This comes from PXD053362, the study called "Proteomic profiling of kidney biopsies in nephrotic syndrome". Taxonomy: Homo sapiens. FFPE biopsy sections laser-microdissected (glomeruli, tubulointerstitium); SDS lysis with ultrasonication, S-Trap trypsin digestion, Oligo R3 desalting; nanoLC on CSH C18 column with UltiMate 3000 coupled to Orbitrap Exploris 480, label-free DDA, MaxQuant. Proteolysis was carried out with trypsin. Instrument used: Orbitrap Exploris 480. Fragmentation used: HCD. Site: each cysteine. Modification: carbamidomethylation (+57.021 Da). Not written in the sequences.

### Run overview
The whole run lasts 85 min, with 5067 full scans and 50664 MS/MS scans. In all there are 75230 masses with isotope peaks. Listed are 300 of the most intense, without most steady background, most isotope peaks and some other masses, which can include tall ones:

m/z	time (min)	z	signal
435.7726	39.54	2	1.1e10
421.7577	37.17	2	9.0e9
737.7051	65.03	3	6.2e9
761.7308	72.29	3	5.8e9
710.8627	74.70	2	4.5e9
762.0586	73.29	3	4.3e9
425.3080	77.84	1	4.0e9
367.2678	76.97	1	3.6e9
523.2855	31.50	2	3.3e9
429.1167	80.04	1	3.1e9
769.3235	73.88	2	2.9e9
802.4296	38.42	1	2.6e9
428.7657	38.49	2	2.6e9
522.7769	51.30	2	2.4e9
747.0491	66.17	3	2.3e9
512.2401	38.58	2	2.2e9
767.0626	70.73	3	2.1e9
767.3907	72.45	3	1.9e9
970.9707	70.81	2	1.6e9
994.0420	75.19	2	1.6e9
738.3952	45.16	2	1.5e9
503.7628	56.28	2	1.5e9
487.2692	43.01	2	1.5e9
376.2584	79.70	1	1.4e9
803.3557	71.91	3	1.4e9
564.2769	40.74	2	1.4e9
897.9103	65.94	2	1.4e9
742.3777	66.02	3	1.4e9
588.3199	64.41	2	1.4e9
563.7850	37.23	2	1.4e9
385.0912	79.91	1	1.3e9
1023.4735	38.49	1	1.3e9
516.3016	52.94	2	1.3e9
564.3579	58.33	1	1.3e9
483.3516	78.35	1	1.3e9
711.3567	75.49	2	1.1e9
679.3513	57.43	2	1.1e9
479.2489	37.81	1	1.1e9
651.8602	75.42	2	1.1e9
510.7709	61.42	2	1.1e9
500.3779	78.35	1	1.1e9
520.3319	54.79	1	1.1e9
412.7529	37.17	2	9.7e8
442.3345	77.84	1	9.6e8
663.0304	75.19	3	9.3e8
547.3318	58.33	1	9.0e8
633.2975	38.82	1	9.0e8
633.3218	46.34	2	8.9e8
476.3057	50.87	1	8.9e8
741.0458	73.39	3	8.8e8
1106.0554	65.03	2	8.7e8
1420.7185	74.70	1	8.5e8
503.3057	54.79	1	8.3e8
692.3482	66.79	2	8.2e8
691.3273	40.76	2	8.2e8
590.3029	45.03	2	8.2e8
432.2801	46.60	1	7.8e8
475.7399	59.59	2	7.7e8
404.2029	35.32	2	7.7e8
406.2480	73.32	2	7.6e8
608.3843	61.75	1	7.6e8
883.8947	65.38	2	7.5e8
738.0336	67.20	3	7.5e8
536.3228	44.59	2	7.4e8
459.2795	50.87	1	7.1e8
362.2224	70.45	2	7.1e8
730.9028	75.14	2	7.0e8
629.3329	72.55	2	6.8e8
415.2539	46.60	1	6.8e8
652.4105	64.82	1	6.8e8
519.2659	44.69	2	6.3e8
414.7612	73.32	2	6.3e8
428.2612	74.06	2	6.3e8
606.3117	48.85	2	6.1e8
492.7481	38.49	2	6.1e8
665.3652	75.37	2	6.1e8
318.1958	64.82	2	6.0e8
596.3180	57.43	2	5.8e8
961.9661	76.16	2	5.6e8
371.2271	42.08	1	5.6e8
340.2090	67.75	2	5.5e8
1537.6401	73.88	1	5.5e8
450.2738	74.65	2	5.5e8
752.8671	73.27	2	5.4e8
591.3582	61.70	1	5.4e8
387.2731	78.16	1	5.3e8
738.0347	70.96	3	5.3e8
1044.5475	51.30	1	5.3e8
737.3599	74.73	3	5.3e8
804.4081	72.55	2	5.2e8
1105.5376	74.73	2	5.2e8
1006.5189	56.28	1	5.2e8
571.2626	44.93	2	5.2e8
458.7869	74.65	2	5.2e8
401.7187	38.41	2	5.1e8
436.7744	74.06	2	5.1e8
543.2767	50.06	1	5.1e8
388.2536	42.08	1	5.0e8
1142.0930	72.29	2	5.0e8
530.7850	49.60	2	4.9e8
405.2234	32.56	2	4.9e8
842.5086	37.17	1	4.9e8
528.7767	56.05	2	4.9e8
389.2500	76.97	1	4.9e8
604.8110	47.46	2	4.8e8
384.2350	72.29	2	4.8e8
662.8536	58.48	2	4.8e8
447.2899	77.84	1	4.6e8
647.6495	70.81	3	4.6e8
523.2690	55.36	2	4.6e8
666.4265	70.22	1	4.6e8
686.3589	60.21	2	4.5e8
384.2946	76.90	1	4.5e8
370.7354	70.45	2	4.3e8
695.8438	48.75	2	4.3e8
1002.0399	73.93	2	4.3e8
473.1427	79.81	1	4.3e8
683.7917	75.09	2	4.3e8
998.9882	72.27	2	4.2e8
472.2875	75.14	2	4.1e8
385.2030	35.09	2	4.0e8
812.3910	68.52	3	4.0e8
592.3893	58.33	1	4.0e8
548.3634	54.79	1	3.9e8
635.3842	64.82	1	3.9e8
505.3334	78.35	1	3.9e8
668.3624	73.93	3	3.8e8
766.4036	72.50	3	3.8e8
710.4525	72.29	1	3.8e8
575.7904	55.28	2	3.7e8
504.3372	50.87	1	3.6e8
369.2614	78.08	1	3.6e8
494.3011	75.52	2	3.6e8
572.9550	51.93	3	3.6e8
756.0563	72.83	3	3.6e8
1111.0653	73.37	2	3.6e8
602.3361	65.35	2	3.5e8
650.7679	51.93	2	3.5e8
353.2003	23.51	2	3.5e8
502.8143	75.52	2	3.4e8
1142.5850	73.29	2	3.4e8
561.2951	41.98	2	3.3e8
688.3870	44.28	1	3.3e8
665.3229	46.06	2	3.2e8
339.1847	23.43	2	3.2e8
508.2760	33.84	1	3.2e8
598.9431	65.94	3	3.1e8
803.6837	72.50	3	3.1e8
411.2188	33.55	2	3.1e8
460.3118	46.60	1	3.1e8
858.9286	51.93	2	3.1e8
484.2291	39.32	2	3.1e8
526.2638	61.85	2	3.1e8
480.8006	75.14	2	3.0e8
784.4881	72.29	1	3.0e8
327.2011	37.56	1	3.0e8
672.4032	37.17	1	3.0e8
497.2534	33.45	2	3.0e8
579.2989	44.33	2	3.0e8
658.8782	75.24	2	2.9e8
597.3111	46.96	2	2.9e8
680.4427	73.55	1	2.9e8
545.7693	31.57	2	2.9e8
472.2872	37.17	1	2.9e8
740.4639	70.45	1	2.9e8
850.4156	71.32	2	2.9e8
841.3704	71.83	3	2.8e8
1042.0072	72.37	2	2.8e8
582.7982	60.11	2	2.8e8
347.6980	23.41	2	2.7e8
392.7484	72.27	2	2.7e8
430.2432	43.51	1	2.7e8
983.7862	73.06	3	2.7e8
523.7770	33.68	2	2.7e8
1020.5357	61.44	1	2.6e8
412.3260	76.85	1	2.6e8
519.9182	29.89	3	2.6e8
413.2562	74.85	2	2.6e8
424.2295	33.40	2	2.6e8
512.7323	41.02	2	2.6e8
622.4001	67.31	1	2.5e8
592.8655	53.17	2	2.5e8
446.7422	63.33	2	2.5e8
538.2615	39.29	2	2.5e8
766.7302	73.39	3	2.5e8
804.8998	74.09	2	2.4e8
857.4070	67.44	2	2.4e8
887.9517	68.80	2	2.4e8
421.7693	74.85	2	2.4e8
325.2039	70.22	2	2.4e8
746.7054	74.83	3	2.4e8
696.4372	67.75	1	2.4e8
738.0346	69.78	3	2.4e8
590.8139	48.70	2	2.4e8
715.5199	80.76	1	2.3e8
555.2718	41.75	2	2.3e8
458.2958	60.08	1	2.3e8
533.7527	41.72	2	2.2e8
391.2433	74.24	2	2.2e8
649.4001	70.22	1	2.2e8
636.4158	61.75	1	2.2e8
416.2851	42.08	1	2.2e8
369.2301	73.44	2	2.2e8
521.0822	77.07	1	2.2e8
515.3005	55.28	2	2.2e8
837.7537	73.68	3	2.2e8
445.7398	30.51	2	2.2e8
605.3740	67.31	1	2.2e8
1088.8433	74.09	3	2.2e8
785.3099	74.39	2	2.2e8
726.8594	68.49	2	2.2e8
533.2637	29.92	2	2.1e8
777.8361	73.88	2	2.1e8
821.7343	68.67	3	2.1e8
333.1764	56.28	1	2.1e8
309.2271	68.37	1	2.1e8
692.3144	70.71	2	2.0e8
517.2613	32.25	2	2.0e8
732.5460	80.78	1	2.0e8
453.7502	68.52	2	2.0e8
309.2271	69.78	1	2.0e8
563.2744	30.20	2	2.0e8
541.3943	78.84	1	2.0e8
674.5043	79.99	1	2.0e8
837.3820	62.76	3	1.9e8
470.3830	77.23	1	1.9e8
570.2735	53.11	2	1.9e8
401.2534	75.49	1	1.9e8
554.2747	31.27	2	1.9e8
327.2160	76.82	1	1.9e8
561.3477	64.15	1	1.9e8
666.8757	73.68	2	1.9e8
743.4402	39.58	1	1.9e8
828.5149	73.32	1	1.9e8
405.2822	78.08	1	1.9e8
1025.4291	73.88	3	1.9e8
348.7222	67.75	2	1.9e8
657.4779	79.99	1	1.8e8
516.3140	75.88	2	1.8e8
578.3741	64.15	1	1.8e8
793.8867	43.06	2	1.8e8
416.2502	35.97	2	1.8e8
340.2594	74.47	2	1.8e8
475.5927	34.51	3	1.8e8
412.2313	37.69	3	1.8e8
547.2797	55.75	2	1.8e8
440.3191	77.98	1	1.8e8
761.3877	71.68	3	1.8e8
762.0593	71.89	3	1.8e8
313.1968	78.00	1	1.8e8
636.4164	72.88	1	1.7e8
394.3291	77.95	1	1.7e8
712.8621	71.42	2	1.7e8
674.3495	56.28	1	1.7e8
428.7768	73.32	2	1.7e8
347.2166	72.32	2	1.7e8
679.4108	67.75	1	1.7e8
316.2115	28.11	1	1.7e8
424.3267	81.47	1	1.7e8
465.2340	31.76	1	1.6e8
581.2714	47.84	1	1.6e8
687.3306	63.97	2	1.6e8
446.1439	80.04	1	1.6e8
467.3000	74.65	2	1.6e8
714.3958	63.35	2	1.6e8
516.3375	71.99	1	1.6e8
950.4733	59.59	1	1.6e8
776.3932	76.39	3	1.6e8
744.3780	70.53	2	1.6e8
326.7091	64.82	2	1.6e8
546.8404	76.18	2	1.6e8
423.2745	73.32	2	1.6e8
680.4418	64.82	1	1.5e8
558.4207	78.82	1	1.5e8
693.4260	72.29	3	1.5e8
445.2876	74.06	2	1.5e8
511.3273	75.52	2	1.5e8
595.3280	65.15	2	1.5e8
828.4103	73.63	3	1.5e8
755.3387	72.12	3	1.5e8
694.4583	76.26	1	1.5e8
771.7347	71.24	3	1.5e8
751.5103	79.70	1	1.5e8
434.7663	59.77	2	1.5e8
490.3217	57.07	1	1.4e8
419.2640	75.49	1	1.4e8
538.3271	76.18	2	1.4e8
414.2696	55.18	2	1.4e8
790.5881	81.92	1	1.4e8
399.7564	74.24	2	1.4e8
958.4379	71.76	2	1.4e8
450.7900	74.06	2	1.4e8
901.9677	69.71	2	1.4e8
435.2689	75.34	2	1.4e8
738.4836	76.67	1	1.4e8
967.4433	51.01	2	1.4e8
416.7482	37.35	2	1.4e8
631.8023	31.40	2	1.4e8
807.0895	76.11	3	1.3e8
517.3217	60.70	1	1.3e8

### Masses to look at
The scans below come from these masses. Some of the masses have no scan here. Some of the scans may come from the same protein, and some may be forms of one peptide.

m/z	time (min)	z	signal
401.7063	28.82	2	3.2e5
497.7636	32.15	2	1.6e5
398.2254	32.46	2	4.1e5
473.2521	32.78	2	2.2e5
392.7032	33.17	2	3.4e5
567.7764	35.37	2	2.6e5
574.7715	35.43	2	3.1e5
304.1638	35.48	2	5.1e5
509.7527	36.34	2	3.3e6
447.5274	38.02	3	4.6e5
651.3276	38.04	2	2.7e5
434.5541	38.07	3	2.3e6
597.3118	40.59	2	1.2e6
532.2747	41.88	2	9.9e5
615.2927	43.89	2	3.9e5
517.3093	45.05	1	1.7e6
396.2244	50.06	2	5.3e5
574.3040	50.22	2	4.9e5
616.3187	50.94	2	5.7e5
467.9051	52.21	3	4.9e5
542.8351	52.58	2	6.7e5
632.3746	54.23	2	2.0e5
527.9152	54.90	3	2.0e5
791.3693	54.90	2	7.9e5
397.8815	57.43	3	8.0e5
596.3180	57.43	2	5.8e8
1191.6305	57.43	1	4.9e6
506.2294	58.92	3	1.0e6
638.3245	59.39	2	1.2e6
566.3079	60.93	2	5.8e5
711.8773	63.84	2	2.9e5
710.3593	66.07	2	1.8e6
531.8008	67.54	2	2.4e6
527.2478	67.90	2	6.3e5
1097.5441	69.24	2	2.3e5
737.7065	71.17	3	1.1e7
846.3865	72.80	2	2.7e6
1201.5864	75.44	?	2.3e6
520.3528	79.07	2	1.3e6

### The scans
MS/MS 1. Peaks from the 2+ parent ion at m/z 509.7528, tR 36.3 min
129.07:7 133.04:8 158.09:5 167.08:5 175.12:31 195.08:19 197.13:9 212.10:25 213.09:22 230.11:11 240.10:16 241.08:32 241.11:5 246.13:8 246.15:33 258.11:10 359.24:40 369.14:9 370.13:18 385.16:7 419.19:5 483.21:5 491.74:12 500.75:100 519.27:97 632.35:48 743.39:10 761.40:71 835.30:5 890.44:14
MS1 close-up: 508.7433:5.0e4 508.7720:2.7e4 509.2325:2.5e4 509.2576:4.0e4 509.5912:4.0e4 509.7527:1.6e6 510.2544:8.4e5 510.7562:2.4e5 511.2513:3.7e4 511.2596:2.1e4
Top candidate: QEELCLAR (high, 99%)
Source protein: Retinol-binding protein 4 (RBP4, P02753)
Ions assigned:
* 500.75 = prec-H2O^2
* 519.27 = y4
* 761.40 = y6
* 632.35 = y5
* 359.24 = y3
* 246.15 = y2
* 241.08 = b2-NH3
* 175.12 = y1
* 370.13 = b3-NH3
* 240.10 = b2-H2O
* 890.44 = y7
* 230.11 = a2
* 258.11 = b2
* 743.39 = y6-H2O
* 369.14 = b3-H2O
* 133.04 = immonium C(cam)
* 483.21 = b4-NH3
* 158.09 = y1-NH3

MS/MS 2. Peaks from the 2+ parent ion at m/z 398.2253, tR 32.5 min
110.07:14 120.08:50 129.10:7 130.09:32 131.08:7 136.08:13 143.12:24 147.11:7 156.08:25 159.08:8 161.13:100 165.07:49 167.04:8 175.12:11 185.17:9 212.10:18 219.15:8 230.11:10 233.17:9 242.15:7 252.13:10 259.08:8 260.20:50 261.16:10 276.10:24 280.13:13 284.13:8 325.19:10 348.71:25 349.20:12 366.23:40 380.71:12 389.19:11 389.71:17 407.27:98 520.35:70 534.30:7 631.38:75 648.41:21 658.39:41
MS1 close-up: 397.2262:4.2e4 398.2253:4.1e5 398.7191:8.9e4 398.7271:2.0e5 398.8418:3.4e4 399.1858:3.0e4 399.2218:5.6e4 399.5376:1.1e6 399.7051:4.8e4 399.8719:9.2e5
Top candidate: GM(ox)AIFLK (fairly high, 90%)
Source protein: Fatty acid synthase (FASN, P49327)
Ions assigned:
* 407.27 = y3
* 520.35 = y4
* 260.20 = y2
* 120.08 = immonium F
* 366.23 = prec-CH4SO^2
* 130.09 = y1-NH3
* 276.10 = b3
* 212.10 = b3-CH4SO
* 389.71 = prec-NH3^2
* 389.19 = b4
* 325.19 = b4-CH4SO
* 147.11 = y1
* 129.10 = y1-H2O

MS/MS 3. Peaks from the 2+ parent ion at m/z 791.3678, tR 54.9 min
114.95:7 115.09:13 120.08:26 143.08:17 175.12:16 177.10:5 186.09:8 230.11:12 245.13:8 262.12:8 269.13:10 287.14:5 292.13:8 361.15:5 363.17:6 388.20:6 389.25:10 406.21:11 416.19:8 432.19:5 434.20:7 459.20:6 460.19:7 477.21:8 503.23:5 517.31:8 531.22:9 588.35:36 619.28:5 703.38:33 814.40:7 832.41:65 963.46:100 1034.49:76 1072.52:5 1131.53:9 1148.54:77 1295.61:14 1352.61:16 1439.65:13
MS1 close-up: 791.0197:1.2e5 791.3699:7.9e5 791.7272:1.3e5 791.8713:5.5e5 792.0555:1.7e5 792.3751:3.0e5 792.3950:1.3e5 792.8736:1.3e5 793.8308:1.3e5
Top candidate: AASGFNAMEDAQTLR (high, 99%)
Source protein: Annexin A4 (ANXA4, P09525)
Ions assigned:
* 963.46 = y8
* 1148.54 = y10
* 1034.49 = y9
* 832.41 = y7
* 588.35 = y5
* 703.38 = y6
* 120.08 = immonium F
* 143.08 = b2
* 175.12 = y1
* 1295.61 = y11
* 115.09 = a2
* 1439.65 = y13
* 230.11 = b3
* 406.21 = a5
* 269.13 = b4-H2O
* 389.25 = y3
* 531.22 = b6-NH3
* 186.09 = int NA
* 517.31 = y4
* 262.12 = int FN
* 292.13 = int SGF
* 416.19 = b5-H2O
* 814.40 = y7-H2O
* 434.20 = b5
* 363.17 = int ASGF
* 619.28 = b7
* 287.14 = b4

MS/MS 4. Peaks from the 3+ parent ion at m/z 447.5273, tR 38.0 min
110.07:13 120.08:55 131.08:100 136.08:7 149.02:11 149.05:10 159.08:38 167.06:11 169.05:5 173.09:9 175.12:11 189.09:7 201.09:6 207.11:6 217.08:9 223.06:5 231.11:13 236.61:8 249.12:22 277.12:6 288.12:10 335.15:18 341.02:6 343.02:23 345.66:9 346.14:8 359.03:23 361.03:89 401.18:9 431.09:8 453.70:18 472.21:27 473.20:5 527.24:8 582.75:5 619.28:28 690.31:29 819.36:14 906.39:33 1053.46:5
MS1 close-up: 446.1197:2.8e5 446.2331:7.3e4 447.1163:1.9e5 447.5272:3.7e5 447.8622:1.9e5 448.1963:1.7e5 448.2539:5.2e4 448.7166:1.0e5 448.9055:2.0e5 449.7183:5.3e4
Top candidate: SAEFSEAFHCR (high, 99%)
Source protein: Neprilysin (MME, P08473)
Ions assigned:
* 131.08 = a2
* 120.08 = immonium F
* 159.08 = b2
* 906.39 = y7
* 690.31 = y5
* 619.28 = y4
* 472.21 = y3
* 249.12 = int EF-CO
* 453.70 = y7^2
* 335.15 = y2
* 819.36 = y6
* 110.07 = immonium H
* 175.12 = y1
* 288.12 = b3
* 217.08 = int SE
* 173.09 = int AE-CO
* 345.66 = y5^2
* 401.18 = y6-H2O^2
* 236.61 = y3^2
* 527.24 = y8^2
* 189.09 = int SE-CO
* 277.12 = int EF
* 201.09 = int AE
* 582.75 = y9-H2O^2
* 1053.46 = y8

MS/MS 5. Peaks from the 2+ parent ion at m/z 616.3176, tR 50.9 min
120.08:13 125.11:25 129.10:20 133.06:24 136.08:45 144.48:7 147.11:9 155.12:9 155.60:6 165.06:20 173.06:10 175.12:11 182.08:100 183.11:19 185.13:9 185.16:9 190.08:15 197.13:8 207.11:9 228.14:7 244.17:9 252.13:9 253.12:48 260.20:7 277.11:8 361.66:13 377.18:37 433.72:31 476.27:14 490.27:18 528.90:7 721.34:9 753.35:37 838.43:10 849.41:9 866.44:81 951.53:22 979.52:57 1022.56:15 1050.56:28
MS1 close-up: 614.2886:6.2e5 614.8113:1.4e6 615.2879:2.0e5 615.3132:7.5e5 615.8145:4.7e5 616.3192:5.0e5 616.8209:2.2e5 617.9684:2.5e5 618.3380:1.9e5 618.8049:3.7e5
Top candidate: IDTLM(ox)YLLAY (medium, 75%)
Source protein: DNA-directed RNA polymerase III subunit RPC2 (POLR3B, Q9NW08), if the peptide is right
Ions assigned:
* 182.08 = y1
* 866.44 = b7
* 979.52 = b8
* 253.12 = y2
* 136.08 = immonium Y
* 753.35 = b6
* 1050.56 = b9
* 951.53 = a8
* 1022.56 = a9
* 185.13 = int LA

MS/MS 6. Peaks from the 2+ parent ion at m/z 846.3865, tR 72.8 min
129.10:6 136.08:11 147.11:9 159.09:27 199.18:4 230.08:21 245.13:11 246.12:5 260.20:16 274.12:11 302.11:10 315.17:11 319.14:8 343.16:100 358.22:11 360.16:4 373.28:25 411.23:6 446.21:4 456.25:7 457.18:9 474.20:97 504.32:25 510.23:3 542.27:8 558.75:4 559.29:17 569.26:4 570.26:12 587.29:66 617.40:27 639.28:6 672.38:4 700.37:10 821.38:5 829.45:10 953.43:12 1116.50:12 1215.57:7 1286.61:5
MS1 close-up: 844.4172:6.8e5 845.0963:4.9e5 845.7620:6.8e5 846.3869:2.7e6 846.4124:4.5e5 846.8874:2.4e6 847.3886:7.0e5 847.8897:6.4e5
Top candidate: DHSVAESLNYVASWN (fairly high, 95%)
Source protein: Delta(3,5)-Delta(2,4)-dienoyl-CoA isomerase, mitochondrial (ECH1, Q13011)
Ions assigned:
* 159.09 = immonium W
* 1116.50 = b10
* 953.43 = b9
* 136.08 = immonium Y
* 302.11 = y2-NH3
* 319.14 = y2
* 1215.57 = b11
* 639.28 = b6
* 821.38 = b8-H2O
* 1286.61 = b12
* 558.75 = b10^2
* 510.23 = b5

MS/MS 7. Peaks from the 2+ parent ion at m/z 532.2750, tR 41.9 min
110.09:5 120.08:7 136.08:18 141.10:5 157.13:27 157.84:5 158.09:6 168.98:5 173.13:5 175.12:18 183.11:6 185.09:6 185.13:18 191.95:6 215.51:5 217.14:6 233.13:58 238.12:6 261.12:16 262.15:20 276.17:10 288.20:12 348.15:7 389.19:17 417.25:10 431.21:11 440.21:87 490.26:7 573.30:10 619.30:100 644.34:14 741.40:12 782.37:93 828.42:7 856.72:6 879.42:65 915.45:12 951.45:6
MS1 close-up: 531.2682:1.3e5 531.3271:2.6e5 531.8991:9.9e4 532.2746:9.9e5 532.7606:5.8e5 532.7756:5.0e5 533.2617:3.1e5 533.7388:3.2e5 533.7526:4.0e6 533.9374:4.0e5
Top candidate: LAPYSDELR (high, 99%)
Source protein: Apolipoprotein A-I (APOA1, P02647)
Ions assigned:
* 619.30 = y5
* 782.37 = y6
* 440.21 = y7^2
* 879.42 = y7
* 233.13 = int PY-CO
* 157.13 = a2
* 175.12 = y1
* 185.13 = b2
* 136.08 = immonium Y
* 261.12 = int PY
* 288.20 = y2
* 431.21 = y7-H2O^2
* 417.25 = y3
* 348.15 = int PYS
* 158.09 = y1-NH3

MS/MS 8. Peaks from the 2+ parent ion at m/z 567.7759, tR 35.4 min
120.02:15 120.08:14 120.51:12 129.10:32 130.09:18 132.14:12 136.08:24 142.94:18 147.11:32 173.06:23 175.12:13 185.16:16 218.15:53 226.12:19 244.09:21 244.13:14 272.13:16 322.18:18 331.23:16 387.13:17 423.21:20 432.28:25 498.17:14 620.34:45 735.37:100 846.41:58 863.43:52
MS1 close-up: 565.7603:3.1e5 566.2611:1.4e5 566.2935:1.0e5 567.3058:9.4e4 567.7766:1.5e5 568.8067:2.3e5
Top candidate: GDVQDGMTIAK (high, 99%)
Source protein: Aldehyde dehydrogenase, mitochondrial (ALDH2, P05091)
Ions assigned:
* 735.37 = y7
* 846.41 = y8-NH3
* 218.15 = y2
* 863.43 = y8
* 620.34 = y6
* 129.10 = y1-H2O
* 147.11 = y1
* 432.28 = y4
* 173.06 = b2
* 244.09 = int QD
* 423.21 = y8-H2O^2
* 130.09 = y1-NH3
* 331.23 = y3
* 272.13 = b3
* 244.13 = a3

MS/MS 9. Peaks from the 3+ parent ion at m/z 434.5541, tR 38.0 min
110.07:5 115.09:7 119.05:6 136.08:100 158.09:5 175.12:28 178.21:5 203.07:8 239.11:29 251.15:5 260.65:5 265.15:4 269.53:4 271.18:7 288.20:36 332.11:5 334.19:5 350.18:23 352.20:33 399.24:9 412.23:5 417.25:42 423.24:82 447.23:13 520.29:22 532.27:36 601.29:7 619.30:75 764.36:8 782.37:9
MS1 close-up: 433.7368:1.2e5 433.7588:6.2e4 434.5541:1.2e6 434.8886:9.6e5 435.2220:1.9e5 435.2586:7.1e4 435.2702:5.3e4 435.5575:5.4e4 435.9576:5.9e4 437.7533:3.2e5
Against scan 7, the neutral mass is about 238.11 Da heavier. The peaks in common include that scan's y1, y2, y3, y5 and y6. Moved by the same mass: that scan's b2 to 423.24 (b4 here).
Top candidate: THLAPYSDELR (high, 99%)
Source protein: Apolipoprotein A-I (APOA1, P02647)
Ions assigned:
* 136.08 = immonium Y
* 423.24 = b4
* 619.30 = y5
* 417.25 = y3
* 532.27 = y4
* 288.20 = y2
* 352.20 = b3
* 239.11 = b2
* 175.12 = y1
* 520.29 = b5
* 399.24 = y3-H2O
* 782.37 = y6
* 764.36 = y6-H2O
* 203.07 = int SD
* 601.29 = y5-H2O
* 271.18 = y2-NH3
* 332.11 = int SDE
* 158.09 = y1-NH3
* 334.19 = b3-H2O
* 110.07 = immonium H
* 260.65 = b5^2
* 251.15 = int HL

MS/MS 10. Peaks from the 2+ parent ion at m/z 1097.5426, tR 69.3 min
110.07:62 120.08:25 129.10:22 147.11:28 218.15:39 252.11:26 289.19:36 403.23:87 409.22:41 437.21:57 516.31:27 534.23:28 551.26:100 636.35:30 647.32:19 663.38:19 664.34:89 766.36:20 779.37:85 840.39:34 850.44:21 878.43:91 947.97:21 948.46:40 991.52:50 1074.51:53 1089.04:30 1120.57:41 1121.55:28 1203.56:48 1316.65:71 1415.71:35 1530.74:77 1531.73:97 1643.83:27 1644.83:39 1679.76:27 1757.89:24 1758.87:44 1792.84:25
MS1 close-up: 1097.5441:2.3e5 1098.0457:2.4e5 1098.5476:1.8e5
Top candidate: LGEHNIDVLEGN(-nh3)EQFINAAK (low, 45%); alternatively LGEHNIDVLEGNEQ(-nh3)FINAAK (very low, 25%)
These differ only in where the modification sits.
Source protein: Trypsin (P00761, Sus scrofa), a common contaminant, if the peptide is right
Ions assigned under the best match:
* 551.26 = b5
* 1531.73 = y14 13C
* 878.43 = b8
* 664.34 = b6
* 403.23 = y4
* 779.37 = b7
* 1530.74 = y14
* 1316.65 = y12
* 110.07 = immonium H
* 437.21 = b4
* 1074.51 = y10
* 991.52 = b9
* 1203.56 = y11
* 1120.57 = b10
* 409.22 = a4
* 948.46 = y17^2 13C
* 218.15 = y2
* 1644.83 = y15 13C
* 289.19 = y3
* 1415.71 = y13
* 1089.04 = prec-NH3^2
* 147.11 = y1
* 534.23 = b5-NH3
* 1643.83 = y15
* 516.31 = y5
* 252.11 = int HN
* 120.08 = immonium F
* 1757.89 = y16
* 129.10 = y1-H2O
* 850.44 = a8
* 947.97 = y17^2
* 766.36 = b14^2
* 647.32 = b6-NH3
* 663.38 = y6

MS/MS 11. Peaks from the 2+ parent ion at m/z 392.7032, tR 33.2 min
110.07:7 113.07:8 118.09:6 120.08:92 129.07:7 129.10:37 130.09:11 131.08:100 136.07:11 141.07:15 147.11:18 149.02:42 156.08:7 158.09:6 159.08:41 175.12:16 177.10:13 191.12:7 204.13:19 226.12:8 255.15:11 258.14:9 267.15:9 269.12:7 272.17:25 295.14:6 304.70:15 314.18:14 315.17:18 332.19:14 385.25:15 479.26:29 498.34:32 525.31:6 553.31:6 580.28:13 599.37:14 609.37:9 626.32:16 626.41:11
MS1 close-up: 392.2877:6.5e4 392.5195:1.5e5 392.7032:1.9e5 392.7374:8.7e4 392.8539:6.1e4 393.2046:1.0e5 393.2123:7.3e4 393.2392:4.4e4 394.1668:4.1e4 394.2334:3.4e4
Top candidate: SAFFQGK (high, 99%)
Source protein: Sterol carrier protein 2 (SCP2, P22307)
Ions assigned:
* 131.08 = a2
* 120.08 = immonium F
* 159.08 = b2
* 129.10 = y1-H2O
* 479.26 = y4
* 204.13 = y2
* 315.17 = y3-NH3
* 147.11 = y1
* 626.32 = y5
* 141.07 = b2-H2O
* 314.18 = y3-H2O
* 332.19 = y3
* 130.09 = y1-NH3
* 267.15 = int FF-CO
* 295.14 = int FF

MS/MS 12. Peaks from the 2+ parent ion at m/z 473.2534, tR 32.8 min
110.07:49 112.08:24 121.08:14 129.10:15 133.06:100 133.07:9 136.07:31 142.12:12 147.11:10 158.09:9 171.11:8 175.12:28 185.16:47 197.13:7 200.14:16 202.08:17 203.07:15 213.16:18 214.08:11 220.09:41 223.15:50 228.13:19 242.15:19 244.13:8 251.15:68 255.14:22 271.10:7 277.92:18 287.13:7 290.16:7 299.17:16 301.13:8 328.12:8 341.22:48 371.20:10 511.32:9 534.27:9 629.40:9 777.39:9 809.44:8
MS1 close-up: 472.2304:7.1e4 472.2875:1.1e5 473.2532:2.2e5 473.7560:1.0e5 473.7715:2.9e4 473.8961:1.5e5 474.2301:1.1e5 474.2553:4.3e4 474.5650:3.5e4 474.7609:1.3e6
Top candidate: VIQVAAGSSN (high, 99%)
Source protein: Aldehyde dehydrogenase, mitochondrial (ALDH2, P05091)
Ions assigned:
* 133.06 = y1
* 341.22 = b3
* 185.16 = a2
* 220.09 = y2
* 242.15 = int VAA
* 213.16 = b2
* 202.08 = y2-H2O
* 299.17 = int QVA
* 203.07 = y2-NH3
* 511.32 = b5
* 287.13 = int AAGS

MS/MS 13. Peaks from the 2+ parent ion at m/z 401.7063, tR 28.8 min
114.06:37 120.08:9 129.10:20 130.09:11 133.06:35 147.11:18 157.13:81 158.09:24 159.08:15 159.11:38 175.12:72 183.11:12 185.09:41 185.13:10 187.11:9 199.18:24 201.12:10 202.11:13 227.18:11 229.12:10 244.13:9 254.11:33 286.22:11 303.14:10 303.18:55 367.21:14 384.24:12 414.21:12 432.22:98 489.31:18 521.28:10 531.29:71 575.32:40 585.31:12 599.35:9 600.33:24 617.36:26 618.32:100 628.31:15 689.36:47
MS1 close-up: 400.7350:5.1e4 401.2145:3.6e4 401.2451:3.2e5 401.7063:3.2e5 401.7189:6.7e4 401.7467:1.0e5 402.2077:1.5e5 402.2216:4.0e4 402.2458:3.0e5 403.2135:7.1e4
Top candidate: (ac)-AASVEQR (high, 99%)
Source protein: Putative protein-lysine deacylase ABHD14B (ABHD14B, Q96IU4)
Ions assigned:
* 618.32 = y5
* 432.22 = y3
* 175.12 = y1
* 531.29 = y4
* 303.18 = y2
* 689.36 = y6
* 185.09 = b2
* 159.11 = int SV-CO
* 114.06 = b1
* 254.11 = b3-H2O
* 158.09 = y1-NH3
* 159.08 = int AS
* 414.21 = y3-H2O
* 187.11 = int SV
* 244.13 = a3

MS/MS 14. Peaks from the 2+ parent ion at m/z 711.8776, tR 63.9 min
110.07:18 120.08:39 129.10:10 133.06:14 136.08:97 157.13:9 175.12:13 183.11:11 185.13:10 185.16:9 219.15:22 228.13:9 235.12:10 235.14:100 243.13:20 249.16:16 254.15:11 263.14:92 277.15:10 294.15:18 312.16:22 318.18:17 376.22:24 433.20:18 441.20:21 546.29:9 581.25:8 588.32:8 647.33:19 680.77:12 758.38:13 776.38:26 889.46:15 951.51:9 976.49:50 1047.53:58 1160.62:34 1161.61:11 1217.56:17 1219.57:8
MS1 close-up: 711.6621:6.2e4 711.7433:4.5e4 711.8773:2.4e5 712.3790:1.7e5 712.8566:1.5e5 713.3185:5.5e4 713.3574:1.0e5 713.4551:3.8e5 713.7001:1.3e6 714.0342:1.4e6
Top candidate: VYLASLETLDNGK (high, 99%)
Source protein: Aldehyde dehydrogenase X, mitochondrial (ALDH1B1, P30837)
Ions assigned:
* 235.14 = a2
* 136.08 = immonium Y
* 263.14 = b2
* 1047.53 = y10
* 976.49 = y9
* 1160.62 = y11
* 776.38 = y7
* 376.22 = b3
* 243.13 = int LE
* 647.33 = y6
* 433.20 = y4
* 318.18 = y3
* 249.16 = int YL-CO
* 889.46 = y8
* 758.38 = y7-H2O
* 277.15 = int YL
* 185.13 = int LA
* 129.10 = y1-H2O
* 157.13 = int LA-CO
* 546.29 = y5

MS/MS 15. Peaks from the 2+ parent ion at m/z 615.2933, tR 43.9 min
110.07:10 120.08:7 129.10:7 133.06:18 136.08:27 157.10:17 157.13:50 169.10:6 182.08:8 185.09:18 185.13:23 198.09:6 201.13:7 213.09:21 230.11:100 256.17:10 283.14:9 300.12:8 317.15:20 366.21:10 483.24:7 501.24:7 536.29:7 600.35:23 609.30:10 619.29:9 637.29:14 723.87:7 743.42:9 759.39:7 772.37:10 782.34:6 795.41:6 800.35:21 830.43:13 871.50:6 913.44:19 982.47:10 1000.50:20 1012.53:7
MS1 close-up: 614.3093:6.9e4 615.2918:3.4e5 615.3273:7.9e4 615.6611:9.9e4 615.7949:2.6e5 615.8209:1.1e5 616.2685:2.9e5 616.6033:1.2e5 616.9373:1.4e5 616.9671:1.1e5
Top candidate: SPDSLHYISPN (high, 99%)
Source protein: Copine-3 (CPNE3, O75131)
Ions assigned:
* 230.11 = y2
* 136.08 = immonium Y
* 213.09 = y2-NH3
* 800.35 = b7
* 317.15 = y3
* 913.44 = b8
* 133.06 = y1
* 185.09 = b2
* 157.10 = a2
* 637.29 = b6
* 110.07 = immonium H
* 982.47 = b9-H2O
* 619.29 = b6-H2O
* 300.12 = b3
* 501.24 = int SLHY
* 782.34 = b7-H2O

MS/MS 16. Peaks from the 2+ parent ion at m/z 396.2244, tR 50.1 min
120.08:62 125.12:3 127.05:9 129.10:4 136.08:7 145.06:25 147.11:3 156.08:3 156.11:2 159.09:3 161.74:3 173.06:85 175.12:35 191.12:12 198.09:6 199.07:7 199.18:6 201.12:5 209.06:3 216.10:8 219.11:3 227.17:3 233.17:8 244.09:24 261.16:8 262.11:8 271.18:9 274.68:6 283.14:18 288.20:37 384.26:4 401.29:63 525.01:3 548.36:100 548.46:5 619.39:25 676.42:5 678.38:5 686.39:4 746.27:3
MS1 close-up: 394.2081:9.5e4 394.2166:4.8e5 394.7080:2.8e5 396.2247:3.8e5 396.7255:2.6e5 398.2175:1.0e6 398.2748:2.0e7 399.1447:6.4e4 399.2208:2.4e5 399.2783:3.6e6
Top candidate: DGAFLIR (fairly high, 90%); alternatively DGAFLLR (very low, 5%)
Leucine and isoleucine cannot be told apart here.
Source protein: 1-phosphatidylinositol 4,5-bisphosphate phosphodiesterase gamma-2 (PLCG2, P16885) (or a close relative)
Ions assigned under the best match:
* 548.36 = y4
* 173.06 = b2
* 401.29 = y3
* 120.08 = immonium F
* 288.20 = y2
* 175.12 = y1
* 619.39 = y5
* 145.06 = a2
* 244.09 = b3
* 191.12 = int AF-CO
* 271.18 = y2-NH3
* 261.16 = int FL
* 233.17 = int FL-CO
* 216.10 = a3
* 199.18 = int LI-CO
* 274.68 = y4^2
* 676.42 = y6
* 384.26 = y3-NH3
* 219.11 = int AF
* 227.17 = int LI

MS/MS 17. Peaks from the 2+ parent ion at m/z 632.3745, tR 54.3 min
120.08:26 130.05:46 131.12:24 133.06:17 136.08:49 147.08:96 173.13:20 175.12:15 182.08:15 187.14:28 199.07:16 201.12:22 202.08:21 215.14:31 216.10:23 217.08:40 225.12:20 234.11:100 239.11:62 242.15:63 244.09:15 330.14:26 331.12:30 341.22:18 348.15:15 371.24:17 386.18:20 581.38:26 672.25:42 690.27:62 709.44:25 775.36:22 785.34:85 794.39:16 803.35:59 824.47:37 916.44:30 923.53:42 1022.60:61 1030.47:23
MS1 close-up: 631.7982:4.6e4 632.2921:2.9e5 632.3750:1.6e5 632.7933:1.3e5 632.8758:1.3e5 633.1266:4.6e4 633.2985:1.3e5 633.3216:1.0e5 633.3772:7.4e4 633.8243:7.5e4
Top candidate: LQVVDQPLPVR (high, 99%)
Source protein: Fatty acid synthase (FASN, P49327)
Ions assigned:
* 242.15 = b2
* 1022.60 = y9
* 923.53 = y8
* 824.47 = y7
* 581.38 = y5
* 709.44 = y6
* 225.12 = b2-NH3
* 341.22 = b3
* 371.24 = y3
* 175.12 = y1

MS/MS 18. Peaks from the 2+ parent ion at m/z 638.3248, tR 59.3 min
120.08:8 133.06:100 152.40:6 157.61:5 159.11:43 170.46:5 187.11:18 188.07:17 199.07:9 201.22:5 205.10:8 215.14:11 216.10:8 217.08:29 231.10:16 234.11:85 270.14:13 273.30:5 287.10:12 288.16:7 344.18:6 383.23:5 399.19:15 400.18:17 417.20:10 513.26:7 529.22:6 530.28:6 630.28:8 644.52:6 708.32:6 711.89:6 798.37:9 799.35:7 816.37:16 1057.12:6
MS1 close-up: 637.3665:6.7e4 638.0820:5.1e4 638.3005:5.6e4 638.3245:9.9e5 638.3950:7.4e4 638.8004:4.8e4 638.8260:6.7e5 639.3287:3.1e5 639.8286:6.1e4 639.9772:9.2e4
Top candidate: SVTELNGDIITN (high, 99%)
Source protein: Fatty acid-binding protein, liver (FABP1, P07148) (or a close relative)
Ions assigned:
* 133.06 = y1
* 234.11 = y2
* 159.11 = a2
* 217.08 = y2-NH3
* 187.11 = b2
* 400.18 = int LNGD
* 231.10 = int TE
* 816.37 = b8
* 399.19 = b4-H2O
* 270.14 = b3-H2O
* 287.10 = int NGD
* 215.14 = int IT
* 417.20 = b4
* 798.37 = b8-H2O
* 216.10 = y2-H2O
* 288.16 = b3
* 799.35 = b8-NH3
* 344.18 = int TEL
* 530.28 = b5

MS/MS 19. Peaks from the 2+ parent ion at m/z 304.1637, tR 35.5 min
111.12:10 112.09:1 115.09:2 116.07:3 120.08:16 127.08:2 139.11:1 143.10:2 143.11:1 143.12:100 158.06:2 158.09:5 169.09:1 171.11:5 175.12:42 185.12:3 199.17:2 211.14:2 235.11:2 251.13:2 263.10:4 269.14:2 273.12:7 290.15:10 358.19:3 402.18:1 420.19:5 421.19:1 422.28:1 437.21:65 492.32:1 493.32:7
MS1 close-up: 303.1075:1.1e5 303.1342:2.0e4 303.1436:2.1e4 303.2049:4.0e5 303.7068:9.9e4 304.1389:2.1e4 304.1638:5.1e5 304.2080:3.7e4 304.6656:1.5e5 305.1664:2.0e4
Top candidate: unassigned

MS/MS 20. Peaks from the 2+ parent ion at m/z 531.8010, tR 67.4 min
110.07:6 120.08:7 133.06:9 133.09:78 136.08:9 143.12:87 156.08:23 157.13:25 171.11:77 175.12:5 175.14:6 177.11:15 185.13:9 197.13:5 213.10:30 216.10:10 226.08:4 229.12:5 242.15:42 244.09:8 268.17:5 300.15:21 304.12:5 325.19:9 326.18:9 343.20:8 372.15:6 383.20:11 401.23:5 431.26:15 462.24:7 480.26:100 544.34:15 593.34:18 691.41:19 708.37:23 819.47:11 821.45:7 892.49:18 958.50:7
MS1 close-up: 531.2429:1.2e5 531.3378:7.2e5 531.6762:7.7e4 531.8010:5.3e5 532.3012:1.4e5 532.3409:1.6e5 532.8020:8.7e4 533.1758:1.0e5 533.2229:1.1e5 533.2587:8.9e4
Top candidate: AVAIDLPGLGH (high, 99%)
Source protein: Putative protein-lysine deacylase ABHD14B (ABHD14B, Q96IU4)
Ions assigned:
* 480.26 = y5
* 143.12 = a2
* 171.11 = b2
* 242.15 = b3
* 213.10 = y2
* 157.13 = int AI-CO
* 708.37 = y7
* 156.08 = y1
* 300.15 = int AID
* 892.49 = y9
* 593.34 = y6
* 383.20 = y4
* 326.18 = y3
* 325.19 = int PGLG
* 185.13 = int AI
* 821.45 = y8
* 110.07 = immonium H
* 229.12 = int ID
* 268.17 = int LPG

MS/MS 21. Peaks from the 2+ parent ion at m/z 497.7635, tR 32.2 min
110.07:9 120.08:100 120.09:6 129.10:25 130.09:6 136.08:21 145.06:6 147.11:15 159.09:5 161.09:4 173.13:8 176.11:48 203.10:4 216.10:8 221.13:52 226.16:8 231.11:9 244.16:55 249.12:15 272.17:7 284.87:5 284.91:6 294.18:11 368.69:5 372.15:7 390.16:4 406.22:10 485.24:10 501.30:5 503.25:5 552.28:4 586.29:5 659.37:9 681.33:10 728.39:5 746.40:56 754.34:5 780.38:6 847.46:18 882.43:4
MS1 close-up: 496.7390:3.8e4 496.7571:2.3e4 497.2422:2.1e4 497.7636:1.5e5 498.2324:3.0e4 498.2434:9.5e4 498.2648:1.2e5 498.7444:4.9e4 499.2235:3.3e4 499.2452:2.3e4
Top candidate: FTSGTSGLPK (high, 99%)
Source protein: Acyl-coenzyme A synthetase ACSM2A, mitochondrial (ACSM2A, Q08AH3) (or a close relative)
Ions assigned:
* 120.08 = immonium F
* 746.40 = y8
* 244.16 = y2
* 221.13 = a2
* 129.10 = y1-H2O
* 847.46 = y9
* 147.11 = y1
* 249.12 = b2
* 659.37 = y7
* 231.11 = b2-H2O
* 226.16 = y2-H2O
* 130.09 = y1-NH3
* 145.06 = int SG
* 728.39 = y8-H2O
* 501.30 = y5

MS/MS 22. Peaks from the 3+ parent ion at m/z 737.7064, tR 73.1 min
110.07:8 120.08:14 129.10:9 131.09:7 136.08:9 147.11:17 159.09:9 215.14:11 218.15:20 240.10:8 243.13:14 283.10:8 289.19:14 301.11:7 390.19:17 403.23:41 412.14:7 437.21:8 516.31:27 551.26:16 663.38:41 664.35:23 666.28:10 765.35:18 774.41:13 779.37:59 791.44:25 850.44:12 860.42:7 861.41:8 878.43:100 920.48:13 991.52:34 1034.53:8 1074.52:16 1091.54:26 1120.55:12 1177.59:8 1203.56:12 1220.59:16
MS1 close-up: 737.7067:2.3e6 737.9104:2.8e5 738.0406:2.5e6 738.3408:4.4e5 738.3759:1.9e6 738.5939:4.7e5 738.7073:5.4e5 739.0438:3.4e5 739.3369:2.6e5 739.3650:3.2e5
Top candidate: LGEHNIDVLEGNEQFINAAK (high, 99%)
Source protein: Trypsin (P00761, Sus scrofa), a common contaminant
Ions assigned:
* 878.43 = b8
* 779.37 = b7
* 663.38 = y6
* 403.23 = y4
* 991.52 = b9
* 516.31 = y5
* 1091.54 = y10
* 791.44 = y7
* 664.35 = b6
* 218.15 = y2
* 147.11 = y1
* 390.19 = b7^2
* 1220.59 = y11
* 1074.52 = y10-NH3
* 551.26 = b5
* 243.13 = int LE
* 289.19 = y3
* 120.08 = immonium F
* 774.41 = y7-NH3
* 920.48 = y8
* 850.44 = a8
* 1120.55 = b10
* 1203.56 = y11-NH3
* 215.14 = int LE-CO
* 129.10 = y1-H2O
* 283.10 = int EGN-H2O
* 1034.53 = y9
* 861.41 = b8-NH3
* 1177.59 = b11
* 110.07 = immonium H
* 437.21 = b4
* 860.42 = b8-H2O
* 301.11 = int EGN

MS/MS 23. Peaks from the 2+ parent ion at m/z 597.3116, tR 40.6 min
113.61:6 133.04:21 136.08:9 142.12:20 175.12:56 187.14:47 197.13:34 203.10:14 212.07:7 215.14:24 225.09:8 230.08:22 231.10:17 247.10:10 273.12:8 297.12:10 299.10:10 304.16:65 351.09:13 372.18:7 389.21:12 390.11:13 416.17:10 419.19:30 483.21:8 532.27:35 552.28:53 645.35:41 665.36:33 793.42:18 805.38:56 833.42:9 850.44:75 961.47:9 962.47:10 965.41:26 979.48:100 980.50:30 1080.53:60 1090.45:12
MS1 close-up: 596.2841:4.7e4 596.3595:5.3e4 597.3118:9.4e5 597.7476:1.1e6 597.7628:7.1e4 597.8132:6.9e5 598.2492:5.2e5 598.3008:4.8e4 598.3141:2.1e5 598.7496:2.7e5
Top candidate: ITEGQIYVDR (high, 99%)
Source protein: V-type proton ATPase subunit B, brain isoform (ATP6V1B2, P21281) (or a close relative)
Ions assigned:
* 979.48 = y8
* 850.44 = y7
* 1080.53 = y9
* 175.12 = y1
* 552.28 = y4
* 187.14 = a2
* 197.13 = b2-H2O
* 665.36 = y5
* 215.14 = b2
* 793.42 = y6
* 231.10 = int TE
* 203.10 = int TE-CO
* 389.21 = y3
* 962.47 = y8-H2O 13C
* 416.17 = int TEGQ
* 136.08 = immonium Y
* 961.47 = y8-H2O
* 833.42 = y7-NH3
* 273.12 = y2-NH3

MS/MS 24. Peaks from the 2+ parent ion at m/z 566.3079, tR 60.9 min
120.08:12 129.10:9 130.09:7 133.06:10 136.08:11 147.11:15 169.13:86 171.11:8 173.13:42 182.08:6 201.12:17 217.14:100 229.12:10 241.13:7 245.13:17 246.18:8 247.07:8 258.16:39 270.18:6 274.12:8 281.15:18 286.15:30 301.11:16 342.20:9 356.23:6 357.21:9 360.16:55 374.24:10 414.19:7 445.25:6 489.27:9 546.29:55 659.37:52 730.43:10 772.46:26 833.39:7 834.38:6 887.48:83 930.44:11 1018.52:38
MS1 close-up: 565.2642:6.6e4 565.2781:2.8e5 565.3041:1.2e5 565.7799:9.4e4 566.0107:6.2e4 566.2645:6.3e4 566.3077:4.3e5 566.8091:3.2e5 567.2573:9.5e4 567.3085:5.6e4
Top candidate: IMDLLGDQVK (high, 99%)
Source protein: Amine oxidase [flavin-containing] A (MAOA, P21397)
Ions assigned:
* 217.14 = a2
* 887.48 = y8
* 546.29 = y5
* 360.16 = b3
* 659.37 = y6
* 1018.52 = y9
* 772.46 = y7
* 245.13 = b2
* 201.12 = int DL-CO
* 301.11 = int GDQ
* 147.11 = y1
* 374.24 = y3
* 229.12 = int DL
* 129.10 = y1-H2O
* 342.20 = int DLL
* 357.21 = y3-NH3
* 489.27 = y4
* 171.11 = int LG
* 247.07 = int MD
* 246.18 = y2
* 130.09 = y1-NH3
* 356.23 = y3-H2O

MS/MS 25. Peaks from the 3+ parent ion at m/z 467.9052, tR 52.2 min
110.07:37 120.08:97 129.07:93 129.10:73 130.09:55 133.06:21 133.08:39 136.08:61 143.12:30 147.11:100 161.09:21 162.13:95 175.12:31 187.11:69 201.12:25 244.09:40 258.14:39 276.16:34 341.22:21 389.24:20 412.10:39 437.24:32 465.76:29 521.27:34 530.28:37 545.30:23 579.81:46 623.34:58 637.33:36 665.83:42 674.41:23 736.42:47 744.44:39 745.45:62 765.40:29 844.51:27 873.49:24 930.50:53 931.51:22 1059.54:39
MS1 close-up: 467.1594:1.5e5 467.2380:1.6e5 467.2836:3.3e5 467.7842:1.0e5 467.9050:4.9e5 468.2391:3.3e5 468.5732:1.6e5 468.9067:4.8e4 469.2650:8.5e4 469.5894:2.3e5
Top candidate: AGDVEGHLSFLEK (high, 99%)
Source protein: Apolipoprotein A-IV (APOA4, P06727)
Ions assigned:
* 147.11 = y1
* 120.08 = immonium F
* 129.07 = b2
* 129.10 = y1-H2O
* 623.34 = y5
* 130.09 = y1-NH3
* 930.50 = y8
* 736.42 = y6
* 579.81 = y10^2
* 665.83 = y12^2
* 244.09 = b3
* 1059.54 = y9
* 258.14 = y2-H2O
* 110.07 = immonium H
* 530.28 = y9^2
* 637.33 = y11^2
* 521.27 = y9-H2O^2
* 276.16 = y2
* 437.24 = y7^2
* 465.76 = y8^2
* 201.12 = int LS
* 873.49 = y7
* 389.24 = y3

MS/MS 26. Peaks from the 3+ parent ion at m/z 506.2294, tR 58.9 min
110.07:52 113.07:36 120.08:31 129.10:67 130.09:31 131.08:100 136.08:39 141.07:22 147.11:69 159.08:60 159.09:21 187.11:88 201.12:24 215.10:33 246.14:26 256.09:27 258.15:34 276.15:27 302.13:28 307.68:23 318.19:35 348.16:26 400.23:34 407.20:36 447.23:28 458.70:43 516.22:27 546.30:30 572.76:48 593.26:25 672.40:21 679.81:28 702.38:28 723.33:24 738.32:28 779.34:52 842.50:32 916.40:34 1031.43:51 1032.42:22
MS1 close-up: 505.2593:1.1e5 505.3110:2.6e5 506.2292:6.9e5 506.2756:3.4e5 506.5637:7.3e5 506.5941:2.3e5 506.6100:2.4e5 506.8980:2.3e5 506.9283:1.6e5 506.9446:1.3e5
Top candidate: ASDVLDHWADMEK (high, 99%)
Source protein: Acyl-coenzyme A synthetase ACSM2A, mitochondrial (ACSM2A, Q08AH3) (or a close relative)
Ions assigned:
* 131.08 = a2
* 187.11 = int DV-CO
* 147.11 = y1
* 129.10 = y1-H2O
* 159.08 = b2
* 110.07 = immonium H
* 779.34 = y6
* 1031.43 = y8
* 572.76 = y9^2
* 458.70 = y7^2
* 407.20 = y3
* 916.40 = y7
* 258.15 = y2-H2O
* 215.10 = int DV
* 130.09 = y1-NH3
* 302.13 = int SDV
* 679.81 = y11^2
* 516.22 = y8^2
* 276.15 = y2
* 256.09 = b3-H2O
* 593.26 = y5
* 723.33 = y12^2
* 141.07 = b2-H2O
* 159.09 = immonium W

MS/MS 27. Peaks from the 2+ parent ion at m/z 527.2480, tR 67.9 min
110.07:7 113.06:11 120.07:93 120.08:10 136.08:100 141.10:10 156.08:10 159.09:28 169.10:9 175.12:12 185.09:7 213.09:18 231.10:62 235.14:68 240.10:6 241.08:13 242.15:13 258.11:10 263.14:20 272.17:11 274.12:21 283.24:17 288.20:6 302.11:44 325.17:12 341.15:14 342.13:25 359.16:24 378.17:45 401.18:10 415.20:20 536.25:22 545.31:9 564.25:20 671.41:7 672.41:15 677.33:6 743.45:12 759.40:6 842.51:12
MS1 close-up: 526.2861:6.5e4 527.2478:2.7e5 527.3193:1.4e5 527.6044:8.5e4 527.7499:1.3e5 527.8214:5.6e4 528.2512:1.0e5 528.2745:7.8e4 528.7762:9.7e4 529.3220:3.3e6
Top candidate: YVDWIQET (high, 98%)
Source protein: Kallikrein-11 (KLK11, Q9UBX7)
Ions assigned:
* 136.08 = immonium Y
* 120.07 = y1
* 235.14 = a2
* 231.10 = y2-H2O
* 378.17 = b3
* 302.11 = int DW
* 159.09 = immonium W
* 359.16 = y3-H2O
* 536.25 = a4
* 274.12 = int DW-CO
* 415.20 = int DWI
* 564.25 = b4
* 263.14 = b2
* 242.15 = int IQ
* 258.11 = int QE
* 401.18 = int VDW
* 240.10 = int QE-H2O
* 677.33 = b5

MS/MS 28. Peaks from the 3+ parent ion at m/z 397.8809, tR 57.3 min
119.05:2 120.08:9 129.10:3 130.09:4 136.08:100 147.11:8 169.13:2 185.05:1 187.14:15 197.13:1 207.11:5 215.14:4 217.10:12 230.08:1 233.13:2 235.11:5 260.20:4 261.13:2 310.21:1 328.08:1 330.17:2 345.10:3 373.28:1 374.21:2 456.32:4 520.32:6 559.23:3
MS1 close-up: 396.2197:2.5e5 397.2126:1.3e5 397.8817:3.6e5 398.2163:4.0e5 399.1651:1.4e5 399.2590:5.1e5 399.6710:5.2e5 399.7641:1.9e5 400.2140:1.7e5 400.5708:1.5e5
Top candidate: TLDNDIM(ox)LIK (high, 99%)
Source protein: Trypsin (P00761, Sus scrofa), a common contaminant
Ions assigned:
* 187.14 = y3^2
* 147.11 = y1
* 520.32 = y4
* 215.14 = b2
* 456.32 = y4-CH4SO
* 130.09 = y1-NH3
* 260.20 = y2
* 129.10 = y1-H2O
* 345.10 = int DND
* 559.23 = b5
* 374.21 = int IM(ox)L
* 330.17 = b3
* 373.28 = y3
* 197.13 = b2-H2O

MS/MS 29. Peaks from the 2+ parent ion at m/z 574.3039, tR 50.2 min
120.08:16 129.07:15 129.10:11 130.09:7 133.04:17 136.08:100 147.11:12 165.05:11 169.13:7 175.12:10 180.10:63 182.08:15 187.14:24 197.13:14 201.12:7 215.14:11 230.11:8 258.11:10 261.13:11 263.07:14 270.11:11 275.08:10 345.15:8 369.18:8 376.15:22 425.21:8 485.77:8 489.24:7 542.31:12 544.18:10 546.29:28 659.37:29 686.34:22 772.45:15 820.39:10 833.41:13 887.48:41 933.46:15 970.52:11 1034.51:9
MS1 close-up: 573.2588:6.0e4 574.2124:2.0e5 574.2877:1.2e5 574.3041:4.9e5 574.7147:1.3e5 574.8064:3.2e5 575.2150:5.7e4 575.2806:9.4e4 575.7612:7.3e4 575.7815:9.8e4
Against scan 24, this peptide measures about 15.99 Da heavier. The peaks in common include scan 24's y1, y5, y6, y7 and y8. Moved by the same mass: that scan's b2 to 261.13, b3 to 376.15, y9 to 1034.51.
Top candidate: IM(ox)DLLGDQVK (high, 99%)
Source protein: Amine oxidase [flavin-containing] A (MAOA, P21397)
Ions assigned:
* 887.48 = y8
* 659.37 = y6
* 546.29 = y5
* 376.15 = b3
* 772.45 = y7
* 197.13 = b2-CH4SO
* 147.11 = y1
* 542.31 = prec-CH4SO^2
* 129.10 = y1-H2O
* 970.52 = y9-CH4SO
* 261.13 = b2
* 1034.51 = y9
* 130.09 = y1-NH3
* 489.24 = b4

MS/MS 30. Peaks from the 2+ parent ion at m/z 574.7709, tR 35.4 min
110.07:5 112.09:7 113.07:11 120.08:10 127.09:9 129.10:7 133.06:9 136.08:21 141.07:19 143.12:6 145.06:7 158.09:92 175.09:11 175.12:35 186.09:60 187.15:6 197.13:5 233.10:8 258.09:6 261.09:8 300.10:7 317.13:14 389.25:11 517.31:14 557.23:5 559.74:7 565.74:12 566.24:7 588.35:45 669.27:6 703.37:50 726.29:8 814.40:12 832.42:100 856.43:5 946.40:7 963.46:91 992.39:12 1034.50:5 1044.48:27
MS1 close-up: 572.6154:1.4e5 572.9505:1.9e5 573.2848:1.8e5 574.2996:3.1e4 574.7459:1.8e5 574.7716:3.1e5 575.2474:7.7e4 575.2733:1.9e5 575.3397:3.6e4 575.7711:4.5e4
Relative to scan 3, the neutral mass is about 433.19 Da lighter. Shared peaks include scan 3's y1, y3, y4, y5, y6, y7, y8 and y9. Shifted by that mass: scan 3's b7 to 186.09 (b2 here).
Top candidate: NAMEDAQTLR (high, 99%)
Source protein: Annexin A4 (ANXA4, P09525)
Ions assigned:
* 832.42 = y7
* 158.09 = a2
* 963.46 = y8
* 186.09 = b2
* 703.37 = y6
* 588.35 = y5
* 175.12 = y1
* 317.13 = b3
* 517.31 = y4
* 814.40 = y7-H2O
* 389.25 = y3
* 261.09 = int ME
* 233.10 = int ME-CO
* 112.09 = immonium R-NH3
* 300.10 = b3-NH3
* 1034.50 = y9

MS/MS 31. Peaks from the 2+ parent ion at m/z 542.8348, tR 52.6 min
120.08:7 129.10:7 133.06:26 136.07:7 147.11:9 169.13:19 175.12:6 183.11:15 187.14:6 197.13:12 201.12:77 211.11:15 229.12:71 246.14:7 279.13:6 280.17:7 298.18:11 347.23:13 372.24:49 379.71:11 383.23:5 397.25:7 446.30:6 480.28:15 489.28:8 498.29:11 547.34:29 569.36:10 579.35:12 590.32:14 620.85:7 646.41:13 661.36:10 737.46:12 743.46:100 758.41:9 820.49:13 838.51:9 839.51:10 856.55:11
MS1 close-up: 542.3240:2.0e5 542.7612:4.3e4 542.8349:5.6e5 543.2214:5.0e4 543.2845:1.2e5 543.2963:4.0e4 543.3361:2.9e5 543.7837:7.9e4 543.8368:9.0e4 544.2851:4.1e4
Top candidate: EVIPVTVTVK (high, 99%)
Source protein: Acetyl-CoA acetyltransferase, mitochondrial (ACAT1, P24752)
Ions assigned:
* 743.46 = y7
* 201.12 = a2
* 229.12 = b2
* 372.24 = y7^2
* 547.34 = y5
* 169.13 = int PV-CO
* 211.11 = b2-H2O
* 646.41 = y6
* 347.23 = y3
* 197.13 = int PV
* 856.55 = y8
* 498.29 = int PVTVT
* 298.18 = int PVT
* 147.11 = y1
* 397.25 = int PVTV
* 129.10 = y1-H2O
* 280.17 = int PVT-H2O
* 446.30 = y4

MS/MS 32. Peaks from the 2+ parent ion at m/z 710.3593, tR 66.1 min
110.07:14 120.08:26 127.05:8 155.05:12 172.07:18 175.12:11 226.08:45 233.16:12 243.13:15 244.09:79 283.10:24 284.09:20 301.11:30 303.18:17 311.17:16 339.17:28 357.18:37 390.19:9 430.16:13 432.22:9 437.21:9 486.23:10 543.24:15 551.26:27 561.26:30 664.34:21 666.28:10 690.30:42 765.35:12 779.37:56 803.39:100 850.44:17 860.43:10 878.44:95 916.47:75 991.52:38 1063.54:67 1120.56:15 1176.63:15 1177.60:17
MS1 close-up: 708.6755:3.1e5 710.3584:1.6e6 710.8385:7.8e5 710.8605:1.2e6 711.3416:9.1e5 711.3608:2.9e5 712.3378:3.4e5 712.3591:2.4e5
Top candidate: ENLFILEEEQR (high, 99%)
Source protein: Formimidoyltransferase-cyclodeaminase (FTCD, O95954)
Ions assigned:
* 803.39 = y6
* 244.09 = b2
* 916.47 = y7
* 1063.54 = y8
* 226.08 = b2-H2O
* 690.30 = y5
* 357.18 = b3
* 561.26 = y4
* 339.17 = b3-H2O
* 120.08 = immonium F
* 303.18 = y2
* 243.13 = int LE
* 1176.63 = y9
* 175.12 = y1
* 486.23 = b4-H2O
* 432.22 = y3

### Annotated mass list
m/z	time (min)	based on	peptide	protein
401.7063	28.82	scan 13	(ac)-AASVEQR	ABHD14B
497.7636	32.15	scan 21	FTSGTSGLPK	ACSM2A (or a close relative)
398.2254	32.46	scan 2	GM(ox)AIFLK	FASN
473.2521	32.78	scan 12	VIQVAAGSSN	ALDH2
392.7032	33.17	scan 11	SAFFQGK	SCP2
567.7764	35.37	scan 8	GDVQDGMTIAK	ALDH2
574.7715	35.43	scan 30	NAMEDAQTLR	ANXA4
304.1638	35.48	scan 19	not assigned	-
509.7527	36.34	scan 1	QEELCLAR	RBP4
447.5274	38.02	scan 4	SAEFSEAFHCR	MME
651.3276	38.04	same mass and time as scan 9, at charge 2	THLAPYSDELR	APOA1
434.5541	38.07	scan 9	THLAPYSDELR	APOA1
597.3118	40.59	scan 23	ITEGQIYVDR	ATP6V1B2 (or a close relative)
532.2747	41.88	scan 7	LAPYSDELR	APOA1
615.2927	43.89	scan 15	SPDSLHYISPN	CPNE3
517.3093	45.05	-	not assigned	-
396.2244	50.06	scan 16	DGAFLIR	PLCG2 (or a close relative)
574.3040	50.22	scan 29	IM(ox)DLLGDQVK	MAOA
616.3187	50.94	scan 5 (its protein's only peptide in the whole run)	IDTLM(ox)YLLAY (uncertain)	POLR3B, if the peptide is right (rests on one peptide)
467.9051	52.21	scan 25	AGDVEGHLSFLEK	APOA4
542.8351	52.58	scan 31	EVIPVTVTVK	ACAT1
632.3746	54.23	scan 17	LQVVDQPLPVR	FASN
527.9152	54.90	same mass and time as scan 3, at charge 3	AASGFNAMEDAQTLR	ANXA4
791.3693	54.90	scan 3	AASGFNAMEDAQTLR	ANXA4
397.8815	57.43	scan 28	TLDNDIM(ox)LIK	Trypsin (P00761) of Sus scrofa, a contaminant
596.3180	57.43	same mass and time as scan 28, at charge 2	TLDNDIM(ox)LIK	Trypsin (P00761) of Sus scrofa, a contaminant
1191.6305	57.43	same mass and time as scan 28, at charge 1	TLDNDIM(ox)LIK	Trypsin (P00761) of Sus scrofa, a contaminant
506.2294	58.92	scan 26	ASDVLDHWADMEK	ACSM2A (or a close relative)
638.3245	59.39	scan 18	SVTELNGDIITN	FABP1 (or a close relative)
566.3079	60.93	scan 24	IMDLLGDQVK	MAOA
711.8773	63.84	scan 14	VYLASLETLDNGK	ALDH1B1
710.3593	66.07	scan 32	ENLFILEEEQR	FTCD
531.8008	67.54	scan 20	AVAIDLPGLGH	ABHD14B
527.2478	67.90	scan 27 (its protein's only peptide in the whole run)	YVDWIQET	KLK11 (rests on one peptide)
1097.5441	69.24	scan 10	LGEHNIDVLEGN(-nh3)EQFINAAK (only a guess)	Trypsin (P00761) of Sus scrofa, a contaminant, if the peptide is right
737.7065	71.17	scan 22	LGEHNIDVLEGNEQFINAAK	Trypsin (P00761) of Sus scrofa, a contaminant
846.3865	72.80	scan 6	DHSVAESLNYVASWN	ECH1
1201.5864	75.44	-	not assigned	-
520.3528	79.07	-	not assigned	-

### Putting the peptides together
- Scans 2 and 17: 2 peptides of Fatty acid synthase (FASN, P49327). These scans cover residues 374-384 and 1781-1787 of its 2511 residues.
- Scans 3 and 30: 2 peptides of Annexin A4 (ANXA4, P09525). These scans cover residues 10-24 of its 319 residues.
- Scans 7 and 9: 2 peptides of Apolipoprotein A-I (APOA1, P02647). These scans cover residues 185-195 of its 267 residues.
- Scans 8 and 12: 2 peptides of Aldehyde dehydrogenase, mitochondrial (ALDH2, P05091). These scans cover residues 269-278 and 404-414 of its 517 residues.
- Scans 13 and 20: 2 peptides of Putative protein-lysine deacylase ABHD14B (ABHD14B, Q96IU4). These scans cover residues 2-8 and 64-74 of its 210 residues.
- Scans 21 and 26: 2 peptides of Acyl-coenzyme A synthetase ACSM2A, mitochondrial (ACSM2A, Q08AH3). These scans cover residues 47-59 and 220-229 of its 577 residues. Each could also come from a close relative.
- Scans 22 and 28: 2 peptides of Trypsin (P00761, Sus scrofa), a common contaminant. These scans cover residues 58-77 and 88-97 of its 231 residues. Scan 10 may belong here too.